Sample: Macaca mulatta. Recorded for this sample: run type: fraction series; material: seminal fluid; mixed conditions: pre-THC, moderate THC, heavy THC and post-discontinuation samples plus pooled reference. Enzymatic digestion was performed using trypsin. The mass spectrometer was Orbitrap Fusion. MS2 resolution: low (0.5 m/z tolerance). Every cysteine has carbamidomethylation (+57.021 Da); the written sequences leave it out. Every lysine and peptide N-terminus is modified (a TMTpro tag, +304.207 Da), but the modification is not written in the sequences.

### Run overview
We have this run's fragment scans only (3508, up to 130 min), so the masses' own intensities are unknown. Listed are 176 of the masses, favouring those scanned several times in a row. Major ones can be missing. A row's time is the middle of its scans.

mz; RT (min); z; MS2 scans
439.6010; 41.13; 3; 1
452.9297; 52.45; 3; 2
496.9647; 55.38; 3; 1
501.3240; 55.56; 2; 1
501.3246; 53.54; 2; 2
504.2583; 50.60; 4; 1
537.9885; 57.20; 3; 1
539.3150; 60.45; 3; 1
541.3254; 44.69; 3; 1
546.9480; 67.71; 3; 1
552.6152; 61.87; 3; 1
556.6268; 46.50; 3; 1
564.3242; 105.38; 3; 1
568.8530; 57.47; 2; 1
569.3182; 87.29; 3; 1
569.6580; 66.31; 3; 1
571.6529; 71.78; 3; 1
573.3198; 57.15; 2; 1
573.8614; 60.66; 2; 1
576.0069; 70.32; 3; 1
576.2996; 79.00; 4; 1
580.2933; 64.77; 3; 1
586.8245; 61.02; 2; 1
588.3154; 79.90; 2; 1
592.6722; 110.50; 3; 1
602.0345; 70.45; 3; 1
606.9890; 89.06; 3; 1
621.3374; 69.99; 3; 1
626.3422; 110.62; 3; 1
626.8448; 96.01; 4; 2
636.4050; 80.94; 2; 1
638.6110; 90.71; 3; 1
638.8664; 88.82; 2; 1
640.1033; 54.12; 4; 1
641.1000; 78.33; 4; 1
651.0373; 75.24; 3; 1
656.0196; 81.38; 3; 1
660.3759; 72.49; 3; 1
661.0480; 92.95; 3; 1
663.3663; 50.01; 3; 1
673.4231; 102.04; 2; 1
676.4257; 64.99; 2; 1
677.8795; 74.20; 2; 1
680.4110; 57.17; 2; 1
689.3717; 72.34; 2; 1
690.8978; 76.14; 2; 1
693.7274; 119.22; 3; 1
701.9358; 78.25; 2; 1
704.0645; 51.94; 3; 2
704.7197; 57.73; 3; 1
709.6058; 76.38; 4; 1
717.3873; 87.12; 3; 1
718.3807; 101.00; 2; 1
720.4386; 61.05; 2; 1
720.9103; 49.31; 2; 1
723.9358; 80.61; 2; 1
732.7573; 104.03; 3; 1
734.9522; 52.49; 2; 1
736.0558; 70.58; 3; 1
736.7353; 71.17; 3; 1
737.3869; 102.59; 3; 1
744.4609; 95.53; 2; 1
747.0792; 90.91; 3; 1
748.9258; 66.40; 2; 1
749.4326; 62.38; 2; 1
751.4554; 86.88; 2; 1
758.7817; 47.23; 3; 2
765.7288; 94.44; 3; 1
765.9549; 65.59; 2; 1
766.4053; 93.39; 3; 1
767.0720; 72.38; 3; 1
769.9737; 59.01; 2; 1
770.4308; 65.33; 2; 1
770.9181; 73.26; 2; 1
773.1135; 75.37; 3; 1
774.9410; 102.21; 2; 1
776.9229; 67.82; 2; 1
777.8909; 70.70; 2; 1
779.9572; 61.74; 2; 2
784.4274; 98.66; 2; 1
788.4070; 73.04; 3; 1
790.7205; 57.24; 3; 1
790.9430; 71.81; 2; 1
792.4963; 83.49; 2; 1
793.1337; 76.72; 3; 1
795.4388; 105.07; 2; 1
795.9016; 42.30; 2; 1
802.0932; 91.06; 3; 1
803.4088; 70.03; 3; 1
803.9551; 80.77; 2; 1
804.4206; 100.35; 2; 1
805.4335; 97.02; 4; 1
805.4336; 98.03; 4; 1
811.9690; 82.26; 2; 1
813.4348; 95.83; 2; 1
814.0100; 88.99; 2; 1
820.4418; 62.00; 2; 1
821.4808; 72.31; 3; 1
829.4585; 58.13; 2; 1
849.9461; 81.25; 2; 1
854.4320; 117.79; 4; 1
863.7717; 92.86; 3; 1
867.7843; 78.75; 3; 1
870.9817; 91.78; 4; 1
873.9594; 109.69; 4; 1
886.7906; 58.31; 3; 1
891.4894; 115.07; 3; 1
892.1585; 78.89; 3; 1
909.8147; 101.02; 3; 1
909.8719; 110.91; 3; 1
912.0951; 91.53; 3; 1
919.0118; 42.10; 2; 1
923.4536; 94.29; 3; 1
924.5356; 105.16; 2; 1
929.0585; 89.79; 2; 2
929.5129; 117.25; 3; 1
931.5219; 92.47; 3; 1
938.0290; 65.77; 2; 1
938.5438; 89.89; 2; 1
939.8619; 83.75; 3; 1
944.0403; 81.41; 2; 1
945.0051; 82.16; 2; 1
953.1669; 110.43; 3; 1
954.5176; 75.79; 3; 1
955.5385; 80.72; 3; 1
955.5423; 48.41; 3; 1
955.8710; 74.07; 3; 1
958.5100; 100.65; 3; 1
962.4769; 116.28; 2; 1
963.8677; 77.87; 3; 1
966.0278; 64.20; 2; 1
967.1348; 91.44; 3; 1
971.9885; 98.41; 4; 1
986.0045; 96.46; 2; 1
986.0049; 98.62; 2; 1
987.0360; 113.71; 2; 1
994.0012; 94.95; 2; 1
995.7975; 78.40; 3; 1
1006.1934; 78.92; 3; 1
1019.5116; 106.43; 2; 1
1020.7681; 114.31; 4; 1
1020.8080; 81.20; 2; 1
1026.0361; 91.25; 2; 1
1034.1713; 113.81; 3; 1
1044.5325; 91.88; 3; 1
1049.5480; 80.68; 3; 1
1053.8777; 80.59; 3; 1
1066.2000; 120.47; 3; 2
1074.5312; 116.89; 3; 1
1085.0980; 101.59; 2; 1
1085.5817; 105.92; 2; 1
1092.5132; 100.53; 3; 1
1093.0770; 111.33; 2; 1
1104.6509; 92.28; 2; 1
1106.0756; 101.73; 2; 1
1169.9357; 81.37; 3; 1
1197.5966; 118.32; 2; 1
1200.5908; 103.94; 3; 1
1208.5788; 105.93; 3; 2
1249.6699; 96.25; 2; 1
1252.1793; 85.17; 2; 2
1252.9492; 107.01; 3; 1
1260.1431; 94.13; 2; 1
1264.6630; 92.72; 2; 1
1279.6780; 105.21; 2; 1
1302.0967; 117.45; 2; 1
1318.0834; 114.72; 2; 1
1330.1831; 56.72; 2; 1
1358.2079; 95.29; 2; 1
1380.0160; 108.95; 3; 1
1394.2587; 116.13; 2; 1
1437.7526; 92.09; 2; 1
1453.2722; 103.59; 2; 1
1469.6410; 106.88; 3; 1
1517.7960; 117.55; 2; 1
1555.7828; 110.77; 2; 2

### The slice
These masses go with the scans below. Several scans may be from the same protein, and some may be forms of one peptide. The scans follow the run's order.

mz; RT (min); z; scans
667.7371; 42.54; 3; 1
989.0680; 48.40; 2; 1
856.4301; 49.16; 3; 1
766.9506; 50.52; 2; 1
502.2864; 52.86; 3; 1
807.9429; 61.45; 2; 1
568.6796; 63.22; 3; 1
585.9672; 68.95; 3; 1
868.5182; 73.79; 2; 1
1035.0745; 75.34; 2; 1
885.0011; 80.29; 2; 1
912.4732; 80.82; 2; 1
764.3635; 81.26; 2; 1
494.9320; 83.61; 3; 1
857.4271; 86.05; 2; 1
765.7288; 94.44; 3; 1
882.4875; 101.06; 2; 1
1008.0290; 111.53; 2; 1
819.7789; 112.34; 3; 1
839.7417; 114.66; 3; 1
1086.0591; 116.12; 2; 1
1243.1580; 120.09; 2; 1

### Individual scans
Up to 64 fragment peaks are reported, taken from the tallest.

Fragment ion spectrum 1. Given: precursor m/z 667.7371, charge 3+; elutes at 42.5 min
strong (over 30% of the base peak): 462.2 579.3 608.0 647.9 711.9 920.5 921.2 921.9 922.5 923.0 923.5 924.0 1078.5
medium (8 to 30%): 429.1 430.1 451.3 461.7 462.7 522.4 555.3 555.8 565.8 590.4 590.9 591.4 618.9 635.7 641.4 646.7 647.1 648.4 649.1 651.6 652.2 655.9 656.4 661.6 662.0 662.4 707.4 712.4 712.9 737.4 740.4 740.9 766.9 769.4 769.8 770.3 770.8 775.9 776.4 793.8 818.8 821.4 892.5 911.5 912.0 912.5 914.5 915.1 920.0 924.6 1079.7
Sequence: KADSVANQGAK
Estimated probability: 0.99
Assigned peaks:
m/z 451.3: y1
m/z 462.2: b3++
m/z 522.4: y2
m/z 555.3: b5++
m/z 579.3: y3
m/z 590.9: b6++
m/z 647.9: b7++
m/z 662.0: precursor-H2O+++
m/z 707.4: y4
m/z 711.9: b8++
m/z 740.4: b9++
m/z 775.9: b10++
m/z 821.4: y5
m/z 892.5: y6
m/z 923.5: b3
m/z 1078.5: y8
m/z 1079.7: y8 13C

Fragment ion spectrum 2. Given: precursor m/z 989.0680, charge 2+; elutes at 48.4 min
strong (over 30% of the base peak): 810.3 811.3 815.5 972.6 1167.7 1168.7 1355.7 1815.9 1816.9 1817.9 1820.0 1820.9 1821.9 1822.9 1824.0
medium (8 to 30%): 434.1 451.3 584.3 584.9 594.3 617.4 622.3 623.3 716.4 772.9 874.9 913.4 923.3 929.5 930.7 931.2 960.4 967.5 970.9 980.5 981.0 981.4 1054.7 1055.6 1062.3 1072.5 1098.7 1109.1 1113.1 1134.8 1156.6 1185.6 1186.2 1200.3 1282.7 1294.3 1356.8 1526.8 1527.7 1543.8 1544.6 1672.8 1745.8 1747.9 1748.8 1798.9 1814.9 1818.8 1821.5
Sequence: ECTDLKGNK
Estimated probability: 0.99
Assigned peaks:
m/z 434.1: b1
m/z 451.3: y1
m/z 584.3: y5++
m/z 594.3: b2
m/z 622.3: y3
m/z 623.3: y3 13C
m/z 772.9: y8++
m/z 810.3: b4
m/z 811.3: b4 13C
m/z 923.3: b5
m/z 1054.7: y4
m/z 1167.7: y5
m/z 1168.7: y5 13C
m/z 1282.7: y6
m/z 1355.7: b6
m/z 1356.8: b6 13C
m/z 1526.8: b8
m/z 1527.7: b8 13C
m/z 1543.8: y8
m/z 1544.6: y8 13C

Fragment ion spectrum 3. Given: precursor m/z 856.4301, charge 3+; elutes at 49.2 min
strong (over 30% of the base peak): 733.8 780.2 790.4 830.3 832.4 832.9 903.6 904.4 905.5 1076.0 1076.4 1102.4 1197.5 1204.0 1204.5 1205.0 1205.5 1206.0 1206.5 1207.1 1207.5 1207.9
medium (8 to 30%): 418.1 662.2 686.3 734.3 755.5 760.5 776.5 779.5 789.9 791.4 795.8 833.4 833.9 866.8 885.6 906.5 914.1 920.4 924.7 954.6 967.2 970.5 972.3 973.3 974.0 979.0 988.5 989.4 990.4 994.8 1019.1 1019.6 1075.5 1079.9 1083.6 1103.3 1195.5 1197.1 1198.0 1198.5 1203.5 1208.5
Sequence: NCPLDKENPTQEDQDR
Estimated probability: 0.75
Assigned peaks:
m/z 418.1: y3
m/z 662.2: y5
m/z 790.4: y6 or b8++
m/z 832.9: y11++
m/z 904.4: b5
m/z 988.5: y8
m/z 1076.0: b13++
m/z 1102.4: y9
m/z 1103.3: y9 13C
m/z 1197.5: b15++

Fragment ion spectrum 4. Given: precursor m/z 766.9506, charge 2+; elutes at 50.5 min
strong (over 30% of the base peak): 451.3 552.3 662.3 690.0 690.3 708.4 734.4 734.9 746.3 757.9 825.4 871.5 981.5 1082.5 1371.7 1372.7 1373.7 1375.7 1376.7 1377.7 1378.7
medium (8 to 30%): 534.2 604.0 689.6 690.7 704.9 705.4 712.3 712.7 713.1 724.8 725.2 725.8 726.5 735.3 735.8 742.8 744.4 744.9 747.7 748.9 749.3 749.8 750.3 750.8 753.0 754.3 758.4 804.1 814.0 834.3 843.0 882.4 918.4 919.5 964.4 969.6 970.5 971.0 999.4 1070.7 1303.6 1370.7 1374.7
Sequence: GTAQYGVTK
Estimated probability: 0.99
Assigned peaks:
m/z 451.3: y1
m/z 534.2: b3
m/z 552.3: y2
m/z 662.3: b4
m/z 708.4: y4
m/z 757.9: precursor-H2O++
m/z 825.4: b5
m/z 871.5: y5
m/z 882.4: b6
m/z 964.4: b7-NH3
m/z 981.5: b7
m/z 999.4: y6
m/z 1070.7: y7
m/z 1082.5: b8

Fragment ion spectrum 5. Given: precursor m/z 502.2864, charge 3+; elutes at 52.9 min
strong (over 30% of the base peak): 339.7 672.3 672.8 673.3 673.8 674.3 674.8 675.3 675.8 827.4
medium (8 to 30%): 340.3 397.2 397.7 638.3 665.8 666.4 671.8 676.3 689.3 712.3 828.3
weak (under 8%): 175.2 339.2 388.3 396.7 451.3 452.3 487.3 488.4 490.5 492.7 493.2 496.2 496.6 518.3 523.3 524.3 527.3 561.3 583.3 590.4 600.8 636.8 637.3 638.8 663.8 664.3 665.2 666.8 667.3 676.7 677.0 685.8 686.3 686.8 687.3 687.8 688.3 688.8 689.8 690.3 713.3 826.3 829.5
Sequence: FMEDAKR
Estimated probability: 0.90
Assigned peaks:
m/z 175.2: y1
m/z 339.7: y3++
m/z 397.2: y4++
m/z 452.3: b1
m/z 527.3: y6++
m/z 583.3: b2
m/z 665.8: b6++
m/z 712.3: b3
m/z 713.3: b3 13C
m/z 827.4: b4
m/z 828.3: b4 13C

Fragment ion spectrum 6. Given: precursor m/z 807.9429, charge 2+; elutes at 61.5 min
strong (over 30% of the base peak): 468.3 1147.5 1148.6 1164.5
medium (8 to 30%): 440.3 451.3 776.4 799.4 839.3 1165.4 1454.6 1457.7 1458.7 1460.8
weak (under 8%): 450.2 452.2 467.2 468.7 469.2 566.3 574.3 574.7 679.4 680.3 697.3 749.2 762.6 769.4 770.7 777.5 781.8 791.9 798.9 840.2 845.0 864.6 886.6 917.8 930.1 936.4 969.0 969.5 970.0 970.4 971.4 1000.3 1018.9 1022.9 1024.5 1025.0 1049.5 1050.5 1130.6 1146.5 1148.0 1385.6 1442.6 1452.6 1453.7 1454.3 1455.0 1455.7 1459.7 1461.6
Sequence: YPNCPLDK
Estimated probability: 0.99
Assigned peaks:
m/z 440.3: a1
m/z 451.3: y1
m/z 452.2: y1 13C
m/z 468.3: b1
m/z 566.3: y2
m/z 574.3: y7++
m/z 776.4: y4
m/z 777.5: y4 13C
m/z 798.9: precursor-H2O++
m/z 839.3: b4
m/z 840.2: b4 13C
m/z 1049.5: b6
m/z 1130.6: y7-NH3
m/z 1146.5: b7-H2O
m/z 1147.5: y7
m/z 1164.5: b7
m/z 1165.4: b7 13C

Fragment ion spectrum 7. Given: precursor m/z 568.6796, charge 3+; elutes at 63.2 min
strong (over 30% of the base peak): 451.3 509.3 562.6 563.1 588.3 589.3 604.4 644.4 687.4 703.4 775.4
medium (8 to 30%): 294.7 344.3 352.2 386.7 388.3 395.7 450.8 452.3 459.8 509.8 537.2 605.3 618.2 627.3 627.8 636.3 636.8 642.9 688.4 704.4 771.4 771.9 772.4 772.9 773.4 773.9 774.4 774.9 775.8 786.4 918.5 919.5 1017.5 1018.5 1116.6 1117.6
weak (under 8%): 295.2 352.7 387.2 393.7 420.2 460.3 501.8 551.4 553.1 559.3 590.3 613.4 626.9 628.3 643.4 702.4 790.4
Sequence: N[Deamidated]LAVSQVVHK
Estimated probability: 0.98
Assigned peaks:
m/z 294.7: y2++
m/z 344.3: y3++
m/z 386.7: b5-H2O++
m/z 393.7: y4++
m/z 395.7: b5++
m/z 420.2: b1
m/z 450.8: b6-H2O++
m/z 451.3: y1
m/z 452.3: y1 13C
m/z 459.8: b6++
m/z 501.8: y6++
m/z 509.3: b7++
m/z 559.3: b8++
m/z 562.6: precursor-H2O+++
m/z 588.3: y2
m/z 589.3: y2 13C
m/z 604.4: b3
m/z 605.3: b3 13C
m/z 627.3: b9++
m/z 642.9: y9++
m/z 687.4: y3
m/z 688.4: y3 13C
m/z 703.4: b4
m/z 704.4: b4 13C
m/z 772.4: b5-H2O
m/z 786.4: y4
m/z 790.4: b5
m/z 918.5: b6
m/z 919.5: b6 13C
m/z 1017.5: b7
m/z 1018.5: b7 13C
m/z 1116.6: b8
m/z 1117.6: b8 13C

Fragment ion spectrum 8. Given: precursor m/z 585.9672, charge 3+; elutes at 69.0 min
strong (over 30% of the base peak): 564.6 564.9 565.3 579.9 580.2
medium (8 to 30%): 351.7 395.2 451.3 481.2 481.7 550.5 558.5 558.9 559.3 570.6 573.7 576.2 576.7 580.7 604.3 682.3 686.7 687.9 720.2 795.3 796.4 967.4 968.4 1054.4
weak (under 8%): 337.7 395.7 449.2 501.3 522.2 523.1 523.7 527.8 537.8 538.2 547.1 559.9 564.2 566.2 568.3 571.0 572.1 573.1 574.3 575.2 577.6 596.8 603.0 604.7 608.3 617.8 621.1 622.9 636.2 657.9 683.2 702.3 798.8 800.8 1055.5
Sequence: LM[Oxidation]HSGDLCLSFR
Estimated probability: 0.98
Assigned peaks:
m/z 351.7: b3++
m/z 395.2: b4++
m/z 481.2: b6++
m/z 522.2: y4
m/z 527.8: y9++
m/z 537.8: b7++
m/z 565.3: b2
m/z 566.2: b2 13C
m/z 579.9: precursor-H2O+++
m/z 617.8: b8++
m/z 682.3: y5
m/z 683.2: y5 13C
m/z 702.3: b3
m/z 795.3: y6
m/z 967.4: y8
m/z 968.4: y8 13C
m/z 1054.4: y9
m/z 1055.5: y9 13C

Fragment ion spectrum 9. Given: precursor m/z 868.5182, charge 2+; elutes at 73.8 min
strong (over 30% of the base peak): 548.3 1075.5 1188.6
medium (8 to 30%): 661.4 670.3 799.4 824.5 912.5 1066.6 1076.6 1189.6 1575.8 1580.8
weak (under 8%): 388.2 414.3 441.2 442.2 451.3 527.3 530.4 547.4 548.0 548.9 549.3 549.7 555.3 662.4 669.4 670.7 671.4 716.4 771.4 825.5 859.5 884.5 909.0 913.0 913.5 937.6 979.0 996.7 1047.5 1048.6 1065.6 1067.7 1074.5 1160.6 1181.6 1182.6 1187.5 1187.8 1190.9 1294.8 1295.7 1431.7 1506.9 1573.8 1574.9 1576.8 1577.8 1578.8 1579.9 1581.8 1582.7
Sequence: HIDELYLPK
Estimated probability: 0.99
Assigned peaks:
m/z 414.3: a1
m/z 442.2: b1
m/z 451.3: y1
m/z 530.4: y2-H2O
m/z 548.3: y2
m/z 555.3: b2
m/z 661.4: y3
m/z 662.4: y3 13C
m/z 670.3: b3
m/z 799.4: b4
m/z 824.5: y4
m/z 825.5: y4 13C
m/z 859.5: precursor-H2O++
m/z 884.5: a5
m/z 912.5: b5
m/z 937.6: y5
m/z 1047.5: a6
m/z 1048.6: y6-H2O
m/z 1066.6: y6
m/z 1067.7: y6 13C
m/z 1075.5: b6
m/z 1076.6: b6 13C
m/z 1160.6: a7
m/z 1181.6: y7
m/z 1182.6: y7 13C
m/z 1188.6: b7
m/z 1189.6: b7 13C
m/z 1294.8: y8
m/z 1295.7: y8 13C

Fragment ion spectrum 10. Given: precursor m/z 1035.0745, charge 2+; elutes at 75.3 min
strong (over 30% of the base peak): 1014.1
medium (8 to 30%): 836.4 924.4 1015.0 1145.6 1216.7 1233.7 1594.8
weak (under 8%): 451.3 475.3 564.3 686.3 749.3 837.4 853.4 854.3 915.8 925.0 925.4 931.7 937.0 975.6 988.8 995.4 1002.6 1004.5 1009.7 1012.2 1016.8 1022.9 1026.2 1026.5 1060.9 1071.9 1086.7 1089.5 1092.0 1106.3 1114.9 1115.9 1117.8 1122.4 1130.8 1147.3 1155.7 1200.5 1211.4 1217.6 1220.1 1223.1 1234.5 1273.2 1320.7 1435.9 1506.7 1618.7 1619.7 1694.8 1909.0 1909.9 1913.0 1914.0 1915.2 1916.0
Sequence: AVCNSPVIACELK
Estimated probability: 0.99
Assigned peaks:
m/z 451.3: y1
m/z 475.3: b2
m/z 564.3: y2
m/z 749.3: b4
m/z 836.4: b5
m/z 837.4: b5 13C
m/z 853.4: y4
m/z 854.3: y4 13C
m/z 924.4: y5
m/z 1004.5: a7
m/z 1026.2: precursor-H2O++
m/z 1145.6: b8
m/z 1216.7: b9 or y8-NH3
m/z 1233.7: y8
m/z 1234.5: y8 13C
m/z 1320.7: y9
m/z 1594.8: y11
m/z 1618.7: b12
m/z 1619.7: b12 13C

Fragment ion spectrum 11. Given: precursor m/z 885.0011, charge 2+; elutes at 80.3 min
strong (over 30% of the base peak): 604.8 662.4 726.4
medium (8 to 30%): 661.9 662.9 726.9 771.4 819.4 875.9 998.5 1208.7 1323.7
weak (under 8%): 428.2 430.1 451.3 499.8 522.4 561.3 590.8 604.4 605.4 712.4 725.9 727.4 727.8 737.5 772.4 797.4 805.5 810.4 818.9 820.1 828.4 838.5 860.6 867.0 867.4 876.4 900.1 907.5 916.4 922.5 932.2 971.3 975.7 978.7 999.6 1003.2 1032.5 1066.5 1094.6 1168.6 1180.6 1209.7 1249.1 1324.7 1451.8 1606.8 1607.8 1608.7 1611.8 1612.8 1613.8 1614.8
Sequence: KTCPIDQWI
Estimated probability: 0.99
Assigned peaks:
m/z 428.2: y3-H2O
m/z 561.3: y4
m/z 604.8: b5++
m/z 662.4: b6++
m/z 726.4: b7++
m/z 737.5: b1
m/z 771.4: y6
m/z 772.4: y6 13C
m/z 819.4: b8++
m/z 838.5: b2
m/z 875.9: precursor-H2O++
m/z 998.5: b3
m/z 999.6: b3 13C
m/z 1032.5: y8
m/z 1208.7: b5
m/z 1209.7: b5 13C
m/z 1323.7: b6
m/z 1324.7: b6 13C
m/z 1451.8: b7

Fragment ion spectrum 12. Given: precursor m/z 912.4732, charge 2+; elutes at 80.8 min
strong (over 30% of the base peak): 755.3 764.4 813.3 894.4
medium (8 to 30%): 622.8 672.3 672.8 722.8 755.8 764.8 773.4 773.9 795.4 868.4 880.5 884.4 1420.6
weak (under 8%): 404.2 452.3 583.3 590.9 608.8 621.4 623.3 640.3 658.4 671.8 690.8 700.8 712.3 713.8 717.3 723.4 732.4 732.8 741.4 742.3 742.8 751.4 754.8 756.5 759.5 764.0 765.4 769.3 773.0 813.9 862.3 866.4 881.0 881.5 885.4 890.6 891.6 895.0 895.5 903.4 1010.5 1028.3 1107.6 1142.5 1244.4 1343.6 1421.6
Sequence: VPM[Oxidation]MSLQHVTTPY
Estimated probability: 0.55
Alternatives: VPMM[Oxidation]SLQHVTTPY 0.40
Assigned peaks (top candidate):
m/z 404.2: b1
m/z 622.8: b8++
m/z 672.3: b9++
m/z 717.3: y6
m/z 722.8: b10++
m/z 751.4: a4
m/z 764.4: b11-H2O++
m/z 773.4: b11++
m/z 866.4: b5
m/z 903.4: precursor-H2O++
m/z 1107.6: b7
m/z 1343.6: b9
m/z 1420.6: y12
m/z 1421.6: y12 13C

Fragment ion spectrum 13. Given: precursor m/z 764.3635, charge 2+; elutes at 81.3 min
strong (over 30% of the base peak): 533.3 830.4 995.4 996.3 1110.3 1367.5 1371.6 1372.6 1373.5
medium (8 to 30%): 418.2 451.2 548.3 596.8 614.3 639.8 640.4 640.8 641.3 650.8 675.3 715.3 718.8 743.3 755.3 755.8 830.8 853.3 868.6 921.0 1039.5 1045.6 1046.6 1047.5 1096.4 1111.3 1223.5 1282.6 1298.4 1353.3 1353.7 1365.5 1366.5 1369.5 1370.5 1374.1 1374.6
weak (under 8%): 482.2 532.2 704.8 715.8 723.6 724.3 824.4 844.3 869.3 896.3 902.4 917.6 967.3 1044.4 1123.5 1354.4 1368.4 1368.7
Sequence: IDCCWGWAR
Estimated probability: 0.99
Assigned peaks:
m/z 418.2: b1
m/z 533.3: b2
m/z 675.3: y5 or b3-H2O
m/z 755.3: precursor-H2O++
m/z 853.3: b4
m/z 995.4: y7
m/z 996.3: y7 13C
m/z 1039.5: b5
m/z 1096.4: b6
m/z 1110.3: y8
m/z 1111.3: y8 13C
m/z 1282.6: b7
m/z 1353.7: b8

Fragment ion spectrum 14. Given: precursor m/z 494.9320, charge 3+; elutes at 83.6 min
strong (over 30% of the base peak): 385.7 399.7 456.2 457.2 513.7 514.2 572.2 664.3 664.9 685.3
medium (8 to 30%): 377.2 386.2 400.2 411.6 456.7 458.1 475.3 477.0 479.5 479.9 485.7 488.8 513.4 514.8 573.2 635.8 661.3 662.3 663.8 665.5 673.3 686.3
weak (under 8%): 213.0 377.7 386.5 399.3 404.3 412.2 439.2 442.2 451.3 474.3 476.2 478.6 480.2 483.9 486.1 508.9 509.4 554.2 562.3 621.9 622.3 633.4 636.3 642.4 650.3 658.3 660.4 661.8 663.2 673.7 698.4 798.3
Sequence: VAWHIDPFGH
Estimated probability: 0.99
Assigned peaks:
m/z 213.0: y2
m/z 399.7: b4++
m/z 404.3: b1
m/z 411.6: y7++
m/z 439.2: y4-H2O
m/z 456.2: b5++
m/z 457.2: y4
m/z 458.1: y4 13C
m/z 475.3: b2
m/z 476.2: b2 13C
m/z 488.8: precursor-H2O+++
m/z 513.7: b6++
m/z 562.3: b7++
m/z 572.2: y5
m/z 573.2: y5 13C
m/z 633.4: a3
m/z 635.8: b8++
m/z 661.3: b3
m/z 664.3: b9++
m/z 685.3: y6
m/z 686.3: y6 13C
m/z 798.3: b4

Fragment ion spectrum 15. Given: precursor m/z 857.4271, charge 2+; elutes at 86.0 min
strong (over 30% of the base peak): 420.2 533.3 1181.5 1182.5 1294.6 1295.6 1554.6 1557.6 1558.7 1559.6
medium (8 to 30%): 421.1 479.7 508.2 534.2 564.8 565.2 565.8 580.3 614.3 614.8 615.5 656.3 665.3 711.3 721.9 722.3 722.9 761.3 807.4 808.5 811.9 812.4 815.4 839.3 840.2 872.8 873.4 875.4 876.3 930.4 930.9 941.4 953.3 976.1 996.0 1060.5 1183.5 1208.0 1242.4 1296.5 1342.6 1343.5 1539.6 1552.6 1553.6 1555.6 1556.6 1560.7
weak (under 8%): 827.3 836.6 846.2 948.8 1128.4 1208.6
Sequence: DIPMNPMCIYR
Estimated probability: 0.98
Assigned peaks:
m/z 420.2: b1 or y6++
m/z 533.3: b2
m/z 534.2: b2 13C
m/z 761.3: b4
m/z 839.3: y6
m/z 840.2: y6 13C
m/z 875.4: b5
m/z 876.3: b5 13C
m/z 953.3: y7
m/z 1181.5: y9
m/z 1182.5: y9 13C
m/z 1294.6: y10
m/z 1539.6: b10

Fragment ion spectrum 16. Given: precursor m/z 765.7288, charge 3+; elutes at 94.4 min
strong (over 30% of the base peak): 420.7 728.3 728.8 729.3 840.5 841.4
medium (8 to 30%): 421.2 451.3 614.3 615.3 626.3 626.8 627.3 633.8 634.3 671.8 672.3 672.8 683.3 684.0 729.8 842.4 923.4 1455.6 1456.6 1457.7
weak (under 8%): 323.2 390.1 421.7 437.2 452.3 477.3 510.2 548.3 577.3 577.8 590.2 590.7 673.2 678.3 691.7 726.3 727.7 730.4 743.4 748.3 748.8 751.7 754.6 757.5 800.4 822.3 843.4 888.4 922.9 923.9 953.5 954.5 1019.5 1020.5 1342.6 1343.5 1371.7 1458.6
Sequence: GDSGGPLMCYLPEYK
Estimated probability: 0.99
Assigned peaks:
m/z 420.7: y4++
m/z 451.3: y1
m/z 452.3: y1 13C
m/z 477.3: b2
m/z 510.2: b8++
m/z 590.2: b9++
m/z 614.3: y2
m/z 672.3: b10++
m/z 678.3: b5
m/z 726.3: y3-NH3
m/z 728.8: b11++
m/z 743.4: y3
m/z 757.5: b6-H2O
m/z 840.5: y4
m/z 888.4: b7
m/z 923.4: b14++
m/z 953.5: y5
m/z 1019.5: b8
m/z 1342.6: b10
m/z 1343.5: b10 13C
m/z 1455.6: b11

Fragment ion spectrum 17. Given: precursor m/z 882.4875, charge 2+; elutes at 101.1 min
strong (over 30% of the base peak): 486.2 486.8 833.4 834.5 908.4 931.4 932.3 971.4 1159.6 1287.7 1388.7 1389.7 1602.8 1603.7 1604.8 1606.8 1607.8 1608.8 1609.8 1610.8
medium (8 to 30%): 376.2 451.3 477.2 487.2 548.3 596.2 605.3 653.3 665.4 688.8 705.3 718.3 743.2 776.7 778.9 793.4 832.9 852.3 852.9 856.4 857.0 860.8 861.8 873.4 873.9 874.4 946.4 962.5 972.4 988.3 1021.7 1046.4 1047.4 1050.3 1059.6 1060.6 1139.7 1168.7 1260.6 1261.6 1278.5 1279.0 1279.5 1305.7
Sequence: AGATLDLLVENMGR
Estimated probability: 0.99
Assigned peaks:
m/z 376.2: b1
m/z 477.2: y4
m/z 486.2: b3-H2O
m/z 605.3: b4
m/z 705.3: y6
m/z 718.3: b5
m/z 833.4: b6
m/z 834.5: b6 13C
m/z 873.4: precursor-H2O++
m/z 931.4: y8
m/z 932.3: y8 13C
m/z 946.4: b7
m/z 1046.4: y9
m/z 1047.4: y9 13C
m/z 1059.6: b8
m/z 1060.6: b8 13C
m/z 1159.6: y10
m/z 1260.6: y11
m/z 1261.6: y11 13C
m/z 1287.7: b10
m/z 1388.7: y13
m/z 1389.7: y13 13C

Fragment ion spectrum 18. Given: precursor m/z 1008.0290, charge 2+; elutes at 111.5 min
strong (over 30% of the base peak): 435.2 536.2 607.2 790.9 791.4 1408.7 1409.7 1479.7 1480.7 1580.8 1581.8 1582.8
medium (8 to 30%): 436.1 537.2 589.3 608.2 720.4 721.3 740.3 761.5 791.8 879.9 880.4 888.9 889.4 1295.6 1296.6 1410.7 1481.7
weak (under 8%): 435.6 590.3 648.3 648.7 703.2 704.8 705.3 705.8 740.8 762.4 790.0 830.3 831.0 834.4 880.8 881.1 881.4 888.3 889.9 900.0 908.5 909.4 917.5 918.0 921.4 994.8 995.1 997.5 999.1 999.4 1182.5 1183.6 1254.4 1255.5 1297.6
Sequence: TEIICCTLIATPVGY
Estimated probability: 0.99
Assigned peaks:
m/z 435.2: y4
m/z 536.2: y5
m/z 537.2: y5 13C
m/z 589.3: y6-H2O
m/z 607.2: y6
m/z 608.2: y6 13C
m/z 648.3: b3
m/z 720.4: y7
m/z 721.3: y7 13C
m/z 761.5: b4
m/z 762.4: b4 13C
m/z 921.4: b5
m/z 999.1: precursor-H2O++
m/z 1182.5: b7
m/z 1183.6: b7 13C
m/z 1254.4: y11
m/z 1295.6: b8
m/z 1296.6: b8 13C
m/z 1408.7: b9
m/z 1409.7: b9 13C
m/z 1479.7: b10
m/z 1480.7: y13
m/z 1481.7: y13 13C
m/z 1580.8: b11
m/z 1581.8: b11 13C

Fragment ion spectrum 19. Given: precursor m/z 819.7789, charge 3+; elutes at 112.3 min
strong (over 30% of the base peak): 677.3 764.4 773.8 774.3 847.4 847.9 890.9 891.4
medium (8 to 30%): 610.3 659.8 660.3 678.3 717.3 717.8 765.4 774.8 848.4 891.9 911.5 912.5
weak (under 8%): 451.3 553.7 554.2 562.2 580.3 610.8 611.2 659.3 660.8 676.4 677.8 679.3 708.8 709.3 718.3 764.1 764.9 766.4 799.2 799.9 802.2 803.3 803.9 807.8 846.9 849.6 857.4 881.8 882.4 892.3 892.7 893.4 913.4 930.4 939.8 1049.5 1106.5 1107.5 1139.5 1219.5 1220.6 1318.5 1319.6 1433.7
Sequence: EQLQDMGLVDLFSPEK
Estimated probability: 0.99
Assigned peaks:
m/z 451.3: y1
m/z 580.3: y2
m/z 610.3: b8++
m/z 659.8: b9++
m/z 676.4: y9++
m/z 677.3: y3
m/z 717.3: b10++
m/z 764.4: y4
m/z 774.3: b11++
m/z 847.4: b12++
m/z 891.4: b13++
m/z 893.4: y5-H2O
m/z 911.5: y5
m/z 912.5: y5 13C
m/z 1049.5: b6
m/z 1106.5: b7
m/z 1107.5: b7 13C
m/z 1139.5: y7
m/z 1219.5: b8
m/z 1318.5: b9
m/z 1319.6: b9 13C
m/z 1433.7: b10

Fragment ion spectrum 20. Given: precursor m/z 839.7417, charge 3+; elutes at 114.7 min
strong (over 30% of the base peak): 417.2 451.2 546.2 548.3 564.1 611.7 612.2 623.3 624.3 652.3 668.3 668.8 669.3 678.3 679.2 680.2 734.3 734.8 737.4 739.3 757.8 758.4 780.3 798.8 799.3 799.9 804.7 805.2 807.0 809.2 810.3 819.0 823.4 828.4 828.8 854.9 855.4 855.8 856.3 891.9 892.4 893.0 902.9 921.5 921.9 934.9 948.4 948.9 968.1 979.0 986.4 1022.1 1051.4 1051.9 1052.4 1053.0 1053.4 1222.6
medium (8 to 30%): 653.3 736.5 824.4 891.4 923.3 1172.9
Sequence: ATFDPDTGLLMEIMNM[Oxidation]NQR
Estimated probability: 0.85
Assigned peaks:
m/z 417.2: y3
m/z 564.1: y4
m/z 611.7: b9++
m/z 668.3: b10++
m/z 678.3: y5
m/z 739.3: b4
m/z 809.2: y6
m/z 810.3: y6 13C
m/z 854.9: b13++
m/z 923.3: a6
m/z 1051.4: y8
m/z 1052.4: b7
m/z 1222.6: b9

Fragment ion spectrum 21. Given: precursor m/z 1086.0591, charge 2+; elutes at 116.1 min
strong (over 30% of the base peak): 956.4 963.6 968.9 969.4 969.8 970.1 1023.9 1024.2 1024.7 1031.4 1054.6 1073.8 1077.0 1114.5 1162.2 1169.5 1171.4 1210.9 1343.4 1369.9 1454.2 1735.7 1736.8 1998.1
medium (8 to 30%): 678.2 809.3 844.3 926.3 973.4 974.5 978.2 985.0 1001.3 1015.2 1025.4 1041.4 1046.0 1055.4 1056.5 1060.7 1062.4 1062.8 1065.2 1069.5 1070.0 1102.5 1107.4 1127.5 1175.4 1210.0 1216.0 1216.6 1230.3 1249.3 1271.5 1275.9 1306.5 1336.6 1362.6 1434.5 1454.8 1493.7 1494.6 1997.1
Sequence: MGNAMFIEEQLSLLDR
Estimated probability: 0.85
Assigned peaks:
m/z 678.2: b4
m/z 809.3: b5
m/z 844.3: y7
m/z 956.4: b6
m/z 973.4: y8
m/z 1041.4: a7
m/z 1069.5: b7
m/z 1077.0: precursor-H2O++
m/z 1102.5: y9
m/z 1362.6: y11
m/z 1493.7: y12
m/z 1735.7: y15
m/z 1736.8: y15 13C
m/z 1997.1: b15

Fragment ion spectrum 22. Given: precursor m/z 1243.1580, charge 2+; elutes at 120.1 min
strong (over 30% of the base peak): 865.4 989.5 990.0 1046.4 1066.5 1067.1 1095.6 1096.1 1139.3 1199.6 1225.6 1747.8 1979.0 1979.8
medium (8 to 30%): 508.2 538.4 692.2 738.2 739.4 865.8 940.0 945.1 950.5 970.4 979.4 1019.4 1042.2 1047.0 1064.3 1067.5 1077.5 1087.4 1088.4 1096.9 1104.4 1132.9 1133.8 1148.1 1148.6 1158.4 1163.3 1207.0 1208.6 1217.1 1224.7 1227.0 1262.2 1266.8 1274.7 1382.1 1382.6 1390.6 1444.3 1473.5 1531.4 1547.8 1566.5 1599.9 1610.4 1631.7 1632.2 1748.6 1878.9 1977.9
Sequence: ITDLIEDLDSQTVMVLVNY
Estimated probability: 0.75
Assigned peaks:
m/z 508.2: y4
m/z 738.2: y6
m/z 989.5: b6
m/z 1066.5: y9
m/z 1104.4: b7
m/z 1199.6: b8-H2O
m/z 1547.8: b11
m/z 1631.7: b12-NH3
m/z 1747.8: b13
m/z 1878.9: b14
m/z 1977.9: b15
m/z 1979.0: b15 13C

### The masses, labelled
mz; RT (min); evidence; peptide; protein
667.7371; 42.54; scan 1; KADSVANQGAK; RRBP1
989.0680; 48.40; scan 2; ECTDLKGNK; MSMB
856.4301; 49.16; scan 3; NCPLDKENPTQEDQDR (uncertain); SERPINA3, if the peptide is right
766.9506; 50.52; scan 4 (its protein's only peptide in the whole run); GTAQYGVTK; Cathepsin F (G7NC50) (rests on one peptide)
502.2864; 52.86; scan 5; FMEDAKR; SERPINA3
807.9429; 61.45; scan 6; YPNCPLDK; SERPINA3
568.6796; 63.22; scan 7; N[Deamidated]LAVSQVVHK; SERPINA3
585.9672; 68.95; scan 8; LM[Oxidation]HSGDLCLSFR; NPNT
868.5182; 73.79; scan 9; HIDELYLPK; SERPINA3
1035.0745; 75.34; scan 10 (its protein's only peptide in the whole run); AVCNSPVIACELK; RNASE10 (rests on one peptide)
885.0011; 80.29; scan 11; KTCPIDQWI; MSMB
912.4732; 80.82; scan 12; VPM[Oxidation]MSLQHVTTPY (site uncertain); SERPINA3
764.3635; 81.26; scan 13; IDCCWGWAR; NPNT
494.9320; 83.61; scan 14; VAWHIDPFGH; WDR83OS
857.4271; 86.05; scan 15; DIPMNPMCIYR; SERPINC1
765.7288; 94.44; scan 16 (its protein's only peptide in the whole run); GDSGGPLMCYLPEYK; TMPRSS12 (rests on one peptide)
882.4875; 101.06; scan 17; AGATLDLLVENMGR; GLB1
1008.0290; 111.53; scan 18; TEIICCTLIATPVGY; MSMB
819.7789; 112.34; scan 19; EQLQDMGLVDLFSPEK; SERPINC1
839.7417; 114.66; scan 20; ATFDPDTGLLMEIMNM[Oxidation]NQR; WDR83OS
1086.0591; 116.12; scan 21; MGNAMFIEEQLSLLDR; SERPINA3
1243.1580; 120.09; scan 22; ITDLIEDLDSQTVMVLVNY (uncertain); SERPINA3, if the peptide is right

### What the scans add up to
- Scans 2, 11 and 18: 3 peptides of Beta-microseminoprotein (MSMB, P25142). These scans cover residues 37-45, 65-79 and 105-113 of its 114 residues.
- Scans 5, 6, 7, 9, 12 and 21: 6 peptides of Serpin family A member 3 (SERPINA3, F6SL92). These scans cover residues 24-31, 137-159, 241-253, 307-315 and 351-360 of its 423 residues. Scans 3 and 22 may belong here too.
- Scans 8 and 13: 2 peptides of Nephronectin (NPNT, A0A1D5Q1N7). These scans cover residues 42-50 and 520-531 of its 661 residues.
- Scans 14 and 20: 2 peptides of Alpha-mannosidase (WDR83OS, F7BW43). These scans cover residues 192-201 and 616-634 of its 1013 residues.
- Scans 15 and 19: 2 peptides of Antithrombin-III (SERPINC1, A0N066). These scans cover residues 46-56 and 365-380 of its 464 residues.